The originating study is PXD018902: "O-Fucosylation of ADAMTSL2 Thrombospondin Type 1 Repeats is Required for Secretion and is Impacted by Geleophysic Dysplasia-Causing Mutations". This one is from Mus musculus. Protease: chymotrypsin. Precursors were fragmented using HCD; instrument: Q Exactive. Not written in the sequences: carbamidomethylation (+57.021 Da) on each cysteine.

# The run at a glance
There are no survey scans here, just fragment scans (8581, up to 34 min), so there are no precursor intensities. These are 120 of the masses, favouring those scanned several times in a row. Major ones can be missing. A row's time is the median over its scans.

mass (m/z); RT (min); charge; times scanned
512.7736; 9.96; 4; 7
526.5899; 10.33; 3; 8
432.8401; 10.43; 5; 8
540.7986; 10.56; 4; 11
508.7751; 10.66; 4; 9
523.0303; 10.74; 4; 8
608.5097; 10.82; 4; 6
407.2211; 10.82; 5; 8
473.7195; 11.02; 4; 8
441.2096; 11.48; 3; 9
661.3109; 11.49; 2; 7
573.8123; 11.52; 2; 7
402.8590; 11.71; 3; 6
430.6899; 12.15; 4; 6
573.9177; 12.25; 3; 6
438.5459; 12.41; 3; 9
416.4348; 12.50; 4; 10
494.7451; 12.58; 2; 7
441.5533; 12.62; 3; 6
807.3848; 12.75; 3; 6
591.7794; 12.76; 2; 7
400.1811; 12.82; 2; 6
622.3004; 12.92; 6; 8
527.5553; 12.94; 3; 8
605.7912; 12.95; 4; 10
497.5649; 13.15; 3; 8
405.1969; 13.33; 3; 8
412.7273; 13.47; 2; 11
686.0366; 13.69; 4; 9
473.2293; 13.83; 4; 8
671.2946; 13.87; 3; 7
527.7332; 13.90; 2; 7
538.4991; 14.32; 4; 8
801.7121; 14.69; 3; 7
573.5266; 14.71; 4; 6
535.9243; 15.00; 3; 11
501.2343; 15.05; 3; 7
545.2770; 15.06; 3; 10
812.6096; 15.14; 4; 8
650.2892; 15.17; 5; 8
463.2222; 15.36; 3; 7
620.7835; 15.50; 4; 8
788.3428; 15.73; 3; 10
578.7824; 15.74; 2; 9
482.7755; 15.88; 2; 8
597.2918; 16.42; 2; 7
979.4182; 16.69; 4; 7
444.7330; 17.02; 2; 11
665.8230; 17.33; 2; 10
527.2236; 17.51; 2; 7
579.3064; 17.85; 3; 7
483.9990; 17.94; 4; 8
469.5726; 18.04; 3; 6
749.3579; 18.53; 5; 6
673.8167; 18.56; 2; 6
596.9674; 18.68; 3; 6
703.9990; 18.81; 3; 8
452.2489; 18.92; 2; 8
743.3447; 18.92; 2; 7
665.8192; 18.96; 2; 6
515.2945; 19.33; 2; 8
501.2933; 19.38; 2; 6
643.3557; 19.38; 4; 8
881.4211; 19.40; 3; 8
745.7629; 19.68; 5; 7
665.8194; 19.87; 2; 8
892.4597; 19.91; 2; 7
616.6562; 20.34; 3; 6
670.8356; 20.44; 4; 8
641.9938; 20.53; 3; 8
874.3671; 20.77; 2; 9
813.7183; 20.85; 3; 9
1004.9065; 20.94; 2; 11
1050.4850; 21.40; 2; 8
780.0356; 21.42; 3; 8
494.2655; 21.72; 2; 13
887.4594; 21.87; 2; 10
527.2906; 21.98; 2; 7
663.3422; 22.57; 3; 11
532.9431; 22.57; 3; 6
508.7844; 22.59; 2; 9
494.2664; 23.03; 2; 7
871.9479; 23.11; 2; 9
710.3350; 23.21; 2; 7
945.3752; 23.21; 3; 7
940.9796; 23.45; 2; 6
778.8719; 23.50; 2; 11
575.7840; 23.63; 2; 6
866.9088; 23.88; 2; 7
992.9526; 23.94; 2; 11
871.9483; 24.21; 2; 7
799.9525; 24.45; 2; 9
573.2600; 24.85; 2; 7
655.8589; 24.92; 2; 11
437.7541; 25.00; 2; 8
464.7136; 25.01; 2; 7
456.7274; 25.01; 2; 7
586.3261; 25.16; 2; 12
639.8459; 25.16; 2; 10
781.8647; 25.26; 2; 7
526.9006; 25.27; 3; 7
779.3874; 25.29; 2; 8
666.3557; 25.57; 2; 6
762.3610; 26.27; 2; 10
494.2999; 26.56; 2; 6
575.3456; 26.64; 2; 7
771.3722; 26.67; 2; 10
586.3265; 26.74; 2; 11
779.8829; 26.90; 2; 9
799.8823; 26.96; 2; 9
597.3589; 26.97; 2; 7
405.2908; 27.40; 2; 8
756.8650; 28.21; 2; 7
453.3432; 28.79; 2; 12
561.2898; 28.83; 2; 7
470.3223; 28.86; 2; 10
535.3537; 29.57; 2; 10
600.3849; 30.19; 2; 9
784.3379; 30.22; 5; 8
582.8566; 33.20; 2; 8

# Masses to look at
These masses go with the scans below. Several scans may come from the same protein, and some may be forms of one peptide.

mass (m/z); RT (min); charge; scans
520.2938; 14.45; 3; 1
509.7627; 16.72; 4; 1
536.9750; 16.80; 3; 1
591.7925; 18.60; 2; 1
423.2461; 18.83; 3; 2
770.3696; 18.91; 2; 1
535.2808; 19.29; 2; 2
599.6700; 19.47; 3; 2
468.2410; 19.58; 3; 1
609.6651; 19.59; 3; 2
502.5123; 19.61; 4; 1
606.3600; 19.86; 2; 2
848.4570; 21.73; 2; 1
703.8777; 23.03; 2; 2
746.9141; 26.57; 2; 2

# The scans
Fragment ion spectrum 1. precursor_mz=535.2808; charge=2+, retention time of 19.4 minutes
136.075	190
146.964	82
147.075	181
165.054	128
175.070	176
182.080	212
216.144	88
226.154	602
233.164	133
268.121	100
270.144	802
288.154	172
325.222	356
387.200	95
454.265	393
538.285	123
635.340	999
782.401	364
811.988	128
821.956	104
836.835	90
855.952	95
Ions assigned: 136.08 Y immonium | 147.08 a2+ | 175.07 b2+ | 182.08 y1+ | 226.15 internal-PK | 270.14 b3-H2O+ | 288.15 b3+ | 325.22 internal-PKV | 454.27 internal-PKVE | 538.29 y4+ | 635.34 y5+ | 782.40 y6+
What it could be: {"SSLFPKVEY": 0.99}

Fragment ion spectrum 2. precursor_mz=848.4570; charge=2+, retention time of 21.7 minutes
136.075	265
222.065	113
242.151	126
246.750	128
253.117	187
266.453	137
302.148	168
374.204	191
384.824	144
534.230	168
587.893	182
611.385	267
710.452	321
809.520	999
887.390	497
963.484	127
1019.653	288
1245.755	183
Ions assigned: 136.08 Y immonium | 242.15 internal-LQ | 253.12 y2+ | 374.20 internal-PIY | 611.39 b6+ | 710.45 b7+ | 809.52 b8+ | 887.39 y7+ | 1019.65 b10+
What it could be: {"AALQKVVVPIYCTSF": 0.90}

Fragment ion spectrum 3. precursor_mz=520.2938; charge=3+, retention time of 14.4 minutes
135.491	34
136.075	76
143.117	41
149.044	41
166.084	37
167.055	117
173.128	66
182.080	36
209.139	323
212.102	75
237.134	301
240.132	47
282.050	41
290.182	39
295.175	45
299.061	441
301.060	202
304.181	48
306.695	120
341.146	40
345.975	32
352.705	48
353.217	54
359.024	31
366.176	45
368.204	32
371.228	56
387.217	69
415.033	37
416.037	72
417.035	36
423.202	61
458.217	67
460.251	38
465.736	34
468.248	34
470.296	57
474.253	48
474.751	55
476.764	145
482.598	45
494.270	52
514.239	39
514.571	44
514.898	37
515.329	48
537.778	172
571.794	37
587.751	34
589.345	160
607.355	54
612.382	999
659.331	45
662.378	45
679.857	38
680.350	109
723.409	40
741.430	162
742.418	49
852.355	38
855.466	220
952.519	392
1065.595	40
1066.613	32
Ions assigned: 209.14 a2+ | 212.10 internal-PN | 237.13 b2+ | 295.18 b5-H2O++ | 304.18 b5++ | 306.70 y5++ | 341.15 internal-PNE | 352.71 b6++ | 353.22 internal-EKL-H2O | 366.18 b3+ | 368.20 internal-PNR | 371.23 internal-EKL | 465.74 b8-NH3++ | 468.25 y8-NH3++ | 470.30 internal-VEKL | 474.25 b8++ | 474.75 b8++ iso1 | 476.76 y8++ | 494.27 b4+ | 515.33 y4+ | 589.35 b5-H2O+ | 607.36 b5+ | 612.38 y5+ | 723.41 y6-H2O+ | 741.43 y6+ | 855.47 y7+ | 952.52 y8+ | 1065.60 y9+
What it could be: {"HVEKLPNEPNRLL": 0.99}

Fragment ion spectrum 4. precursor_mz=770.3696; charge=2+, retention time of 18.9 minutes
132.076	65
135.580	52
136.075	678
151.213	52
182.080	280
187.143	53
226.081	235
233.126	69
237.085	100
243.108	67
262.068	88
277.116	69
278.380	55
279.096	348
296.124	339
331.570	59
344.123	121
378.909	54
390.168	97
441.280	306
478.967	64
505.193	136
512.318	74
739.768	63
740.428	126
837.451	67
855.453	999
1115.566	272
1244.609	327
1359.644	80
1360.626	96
Ions assigned: 136.08 Y immonium | 182.08 y1+ | 279.10 y2-NH3+ | 296.12 y2+ | 441.28 b5+ | 505.19 internal-DPYE | 512.32 b6+ | 740.43 b8+ | 837.45 b9-H2O+ | 855.45 b9+ | 1115.57 b11+ | 1244.61 b12+
What it could be: {"KGVGVALDDPYENY": 0.99}

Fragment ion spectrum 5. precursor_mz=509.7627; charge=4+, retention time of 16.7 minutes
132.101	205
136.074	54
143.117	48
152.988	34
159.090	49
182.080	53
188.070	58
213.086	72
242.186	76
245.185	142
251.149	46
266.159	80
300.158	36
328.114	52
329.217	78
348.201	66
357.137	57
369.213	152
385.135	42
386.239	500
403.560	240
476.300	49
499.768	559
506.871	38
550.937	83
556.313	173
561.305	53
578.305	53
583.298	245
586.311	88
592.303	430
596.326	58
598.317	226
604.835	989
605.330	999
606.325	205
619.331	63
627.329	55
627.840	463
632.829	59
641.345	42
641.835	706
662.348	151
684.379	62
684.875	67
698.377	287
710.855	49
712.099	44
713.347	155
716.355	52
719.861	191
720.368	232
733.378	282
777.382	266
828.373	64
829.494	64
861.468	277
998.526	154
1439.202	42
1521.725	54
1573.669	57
Ions assigned: 159.09 W immonium | 213.09 internal-PD | 242.19 b2+ | 251.15 internal-LH | 266.16 internal-HK | 328.11 internal-PDD | 329.22 b3+ | 348.20 internal-PLH | 357.14 internal-SGPD | 369.21 b4-NH3+ | 385.14 internal-GPDD | 386.24 b4+ | 403.56 y9+++ | 476.30 internal-PLHK | 499.77 y7++ | 550.94 y13+++ | 556.31 y8++ | 596.33 y9-NH3++ | 598.32 b6+ | 604.84 y9++ | 662.35 y10++ | 710.86 y11-H2O++ | 713.35 b7+ | 716.36 b13++ | 719.86 y11++ | 720.37 y11++ iso1 | 733.38 y5+ | 777.38 y12++ | 828.37 b8+ | 861.47 y6+ | 998.53 y7+
What it could be: {"KLSGPDDDPLHKQPRFW": 0.99}

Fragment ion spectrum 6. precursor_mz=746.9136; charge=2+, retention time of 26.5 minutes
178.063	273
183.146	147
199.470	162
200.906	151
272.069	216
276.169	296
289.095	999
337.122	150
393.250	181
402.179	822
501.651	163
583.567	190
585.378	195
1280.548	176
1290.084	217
Ions assigned: 272.07 b2-NH3+ | 276.17 internal-FK | 289.10 b2+ | 393.25 y3+ | 402.18 b3+ | 585.38 internal-PIFKV
What it could be: {"CQLILDPIFKVF": 0.90}

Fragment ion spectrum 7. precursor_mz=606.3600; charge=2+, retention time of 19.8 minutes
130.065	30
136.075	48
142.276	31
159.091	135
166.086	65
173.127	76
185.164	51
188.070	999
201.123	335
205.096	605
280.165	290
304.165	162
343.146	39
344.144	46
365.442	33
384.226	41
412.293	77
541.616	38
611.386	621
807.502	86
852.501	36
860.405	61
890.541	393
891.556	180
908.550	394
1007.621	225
Ions assigned: 159.09 W immonium | 173.13 internal-VT-CO | 201.12 internal-VT | 205.10 y1+ | 304.17 y2+ | 412.29 b4+ | 611.39 b7+ | 807.50 b9+ | 890.54 b10-H2O+ | 908.55 b10+ | 1007.62 b11+
What it could be: {"KVAIAGAPVTVW": 0.90}

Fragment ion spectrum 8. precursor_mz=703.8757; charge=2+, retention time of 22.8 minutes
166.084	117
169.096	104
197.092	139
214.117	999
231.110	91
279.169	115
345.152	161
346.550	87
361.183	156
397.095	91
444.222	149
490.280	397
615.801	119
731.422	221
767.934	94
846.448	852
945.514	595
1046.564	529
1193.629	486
Ions assigned: 197.09 b2-NH3+ | 214.12 b2+ | 361.18 b3+ | 444.22 b4-H2O+ | 490.28 y4+ | 731.42 y6+ | 846.45 y7+ | 945.51 y8+ | 1046.56 y9+ | 1193.63 y10+
What it could be: {"VNFTVDQIRAIM": 0.99}

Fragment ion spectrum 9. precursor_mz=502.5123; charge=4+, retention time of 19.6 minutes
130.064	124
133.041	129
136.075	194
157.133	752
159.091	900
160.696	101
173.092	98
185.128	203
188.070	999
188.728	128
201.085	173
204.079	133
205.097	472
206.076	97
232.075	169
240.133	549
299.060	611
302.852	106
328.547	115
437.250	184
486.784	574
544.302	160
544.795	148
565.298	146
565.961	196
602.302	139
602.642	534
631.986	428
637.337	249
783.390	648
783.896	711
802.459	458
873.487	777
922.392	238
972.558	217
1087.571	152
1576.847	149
Ions assigned: 136.08 Y immonium | 157.13 a2+ | 159.09 W immonium | 173.09 internal-AE-CO | 185.13 b2+ | 201.09 internal-AE | 205.10 y1+ | 437.25 y7++ | 486.78 y8++ | 544.30 y9++ | 565.30 y13+++ | 631.99 y15+++ | 637.34 y10++ | 783.39 y12++ | 783.90 y12++ iso1 | 802.46 y6+ | 873.49 y7+ | 972.56 y8+ | 1087.57 y9+
What it could be: {"LAEKYEWDVAEARKIW": 0.99}

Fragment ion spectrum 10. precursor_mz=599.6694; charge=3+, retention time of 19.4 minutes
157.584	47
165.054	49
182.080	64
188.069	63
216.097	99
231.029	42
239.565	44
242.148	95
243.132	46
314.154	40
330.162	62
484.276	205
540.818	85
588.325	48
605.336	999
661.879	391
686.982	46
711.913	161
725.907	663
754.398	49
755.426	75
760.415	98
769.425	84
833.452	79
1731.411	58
Ions assigned: 216.10 internal-QS | 242.15 y2-H2O+ | 243.13 y2-NH3+ | 330.16 y3-NH3+ | 484.28 b8++ | 540.82 b9++ | 605.34 b10++ | 661.88 b11++ | 725.91 b12++ | 760.42 b13-H2O++ | 769.43 b13++ | 833.45 b14++
What it could be: {"RRNVQALEIELQSQL": 0.99}

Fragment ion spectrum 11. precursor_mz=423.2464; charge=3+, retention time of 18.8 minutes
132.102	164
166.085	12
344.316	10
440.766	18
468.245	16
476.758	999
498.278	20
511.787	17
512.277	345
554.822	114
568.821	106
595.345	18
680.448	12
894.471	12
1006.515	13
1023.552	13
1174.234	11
Ions assigned: 132.10 y1+ | 468.25 b8-NH3++ | 476.76 b8++ | 512.28 b9++ | 568.82 b10++ | 595.35 b4-NH3+ | 1006.52 b9-NH3+ | 1023.55 b9+
What it could be: {"RRWLPAGDALL": 0.90}

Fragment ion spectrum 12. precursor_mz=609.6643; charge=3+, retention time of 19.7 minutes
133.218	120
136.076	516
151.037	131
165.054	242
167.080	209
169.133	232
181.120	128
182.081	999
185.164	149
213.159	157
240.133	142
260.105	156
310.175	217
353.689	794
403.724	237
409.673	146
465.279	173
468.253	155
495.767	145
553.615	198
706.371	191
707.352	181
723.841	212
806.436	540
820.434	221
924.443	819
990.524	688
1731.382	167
Ions assigned: 136.08 Y immonium | 182.08 y1+ | 260.11 b2+ | 310.18 y2+ | 353.69 b6-H2O++ | 403.72 y7++ | 465.28 internal-ITIH | 495.77 y9++ | 706.37 b6-H2O+ | 707.35 b6-NH3+ | 806.44 y7+ | 820.43 b7-NH3+ | 990.52 y9+
What it could be: {"QMITIHLPSPVTAQKY": 0.90}

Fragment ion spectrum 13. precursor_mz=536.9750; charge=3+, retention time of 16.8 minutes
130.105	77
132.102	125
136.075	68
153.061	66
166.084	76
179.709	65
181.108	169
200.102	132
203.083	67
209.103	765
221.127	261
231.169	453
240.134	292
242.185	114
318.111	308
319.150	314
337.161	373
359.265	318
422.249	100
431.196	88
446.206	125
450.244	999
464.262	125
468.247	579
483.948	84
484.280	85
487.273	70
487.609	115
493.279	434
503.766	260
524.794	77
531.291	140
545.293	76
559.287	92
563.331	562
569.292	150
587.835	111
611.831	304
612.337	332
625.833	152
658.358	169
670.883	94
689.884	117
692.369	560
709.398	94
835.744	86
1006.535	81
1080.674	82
Ions assigned: 132.10 y1+ | 181.11 a2+ | 200.10 internal-AQ | 203.08 internal-AM | 209.10 b2+ | 231.17 y2+ | 242.19 internal-IK | 318.11 internal-DAM | 319.15 b3-H2O+ | 337.16 b3+ | 359.27 y3+ | 422.25 a4+ | 431.20 internal-DAMI | 446.21 internal-KDAM | 450.24 b4+ | 468.25 b8++ | 503.77 b9++ | 531.29 precursor-NH3+++ | 563.33 b5+ | 569.29 b10++ | 625.83 b11++ | 689.88 b12++ | 692.37 b6+ | 1006.54 b9+
What it could be: {"HAQIIEKDAMIKVL": 0.99}

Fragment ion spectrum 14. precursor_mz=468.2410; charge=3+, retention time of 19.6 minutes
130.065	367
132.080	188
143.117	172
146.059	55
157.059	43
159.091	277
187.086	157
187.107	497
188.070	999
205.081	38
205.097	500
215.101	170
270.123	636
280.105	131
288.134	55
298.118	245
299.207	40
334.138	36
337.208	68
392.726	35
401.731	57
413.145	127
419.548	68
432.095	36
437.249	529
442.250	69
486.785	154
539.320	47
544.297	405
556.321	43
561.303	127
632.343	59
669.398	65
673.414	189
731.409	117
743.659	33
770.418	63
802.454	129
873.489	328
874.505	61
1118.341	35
Against scan 9, the neutral mass is about 604.32 Da lighter. The peaks in common include that scan's y1+, y6+, y7+, y7++, y8++ and y9++.
Ions assigned: 159.09 W immonium | 187.09 y1-H2O+ | 187.11 internal-DV-CO | 205.10 y1+ | 215.10 internal-DV | 288.13 a2+ | 298.12 b2-H2O+ | 337.21 y5++ | 392.73 y6-H2O++ | 401.73 y6++ | 413.15 b3-H2O+ | 437.25 y7++ | 486.79 y8++ | 544.30 y9++ | 673.41 y5+ | 802.45 y6+ | 873.49 y7+
What it could be: {"EWDVAEARKIW": 0.99}

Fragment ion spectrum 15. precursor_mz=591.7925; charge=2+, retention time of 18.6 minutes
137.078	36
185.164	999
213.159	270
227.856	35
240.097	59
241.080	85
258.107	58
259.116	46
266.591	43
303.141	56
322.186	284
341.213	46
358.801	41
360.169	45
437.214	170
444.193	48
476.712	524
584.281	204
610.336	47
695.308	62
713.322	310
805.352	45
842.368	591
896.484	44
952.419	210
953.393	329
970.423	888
Ions assigned: 185.16 a2+ | 213.16 b2+ | 240.10 internal-QE-H2O | 258.11 internal-QE | 322.19 y2+ | 341.21 b3+ | 437.21 y3+ | 476.71 y7-H2O++ | 584.28 y4+ | 695.31 y5-H2O+ | 713.32 y5+ | 842.37 y6+ | 952.42 y7-H2O+ | 953.39 y7-NH3+ | 970.42 y7+
What it could be: {"VIQEEFDRF": 0.99}

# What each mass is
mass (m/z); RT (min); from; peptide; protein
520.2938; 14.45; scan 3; HVEKLPNEPNRLL; Dpp9
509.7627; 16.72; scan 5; KLSGPDDDPLHKQPRFW; Dpp9
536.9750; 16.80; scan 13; HAQIIEKDAMIKVL; -
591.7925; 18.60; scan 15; VIQEEFDRF; Dpp9
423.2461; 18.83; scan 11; RRWLPAGDALL; Eef2
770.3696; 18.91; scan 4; KGVGVALDDPYENY; Cherp
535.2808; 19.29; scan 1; SSLFPKVEY; Dpp9
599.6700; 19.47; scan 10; RRNVQALEIELQSQL; -
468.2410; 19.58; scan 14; EWDVAEARKIW; Eef2
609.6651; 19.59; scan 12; QMITIHLPSPVTAQKY; Eef2
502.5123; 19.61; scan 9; LAEKYEWDVAEARKIW; Eef2
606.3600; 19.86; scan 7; KVAIAGAPVTVW; Dpp9
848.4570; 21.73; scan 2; AALQKVVVPIYCTSF; Cherp
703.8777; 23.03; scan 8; VNFTVDQIRAIM; Eef2
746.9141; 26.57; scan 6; CQLILDPIFKVF; Eef2

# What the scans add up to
- Scans 1, 3, 5, 7 and 15: 5 peptides of Dipeptidyl peptidase 9 (Dpp9, Q8BVG4). These scans cover residues 244-252, 342-350, 575-591, 747-758 and 788-800 of its 862 residues.
- Scans 2 and 4: 2 peptides of Calcium homeostasis endoplasmic reticulum protein (Cherp, Q8CGZ0). These scans cover residues 235-249 and 893-906 of its 936 residues.
- Scans 6, 8, 9, 11, 12 and 14: 6 peptides of Elongation factor 2 (Eef2, P58252). These scans cover residues 2-13, 290-301, 341-367 and 635-650 of its 858 residues.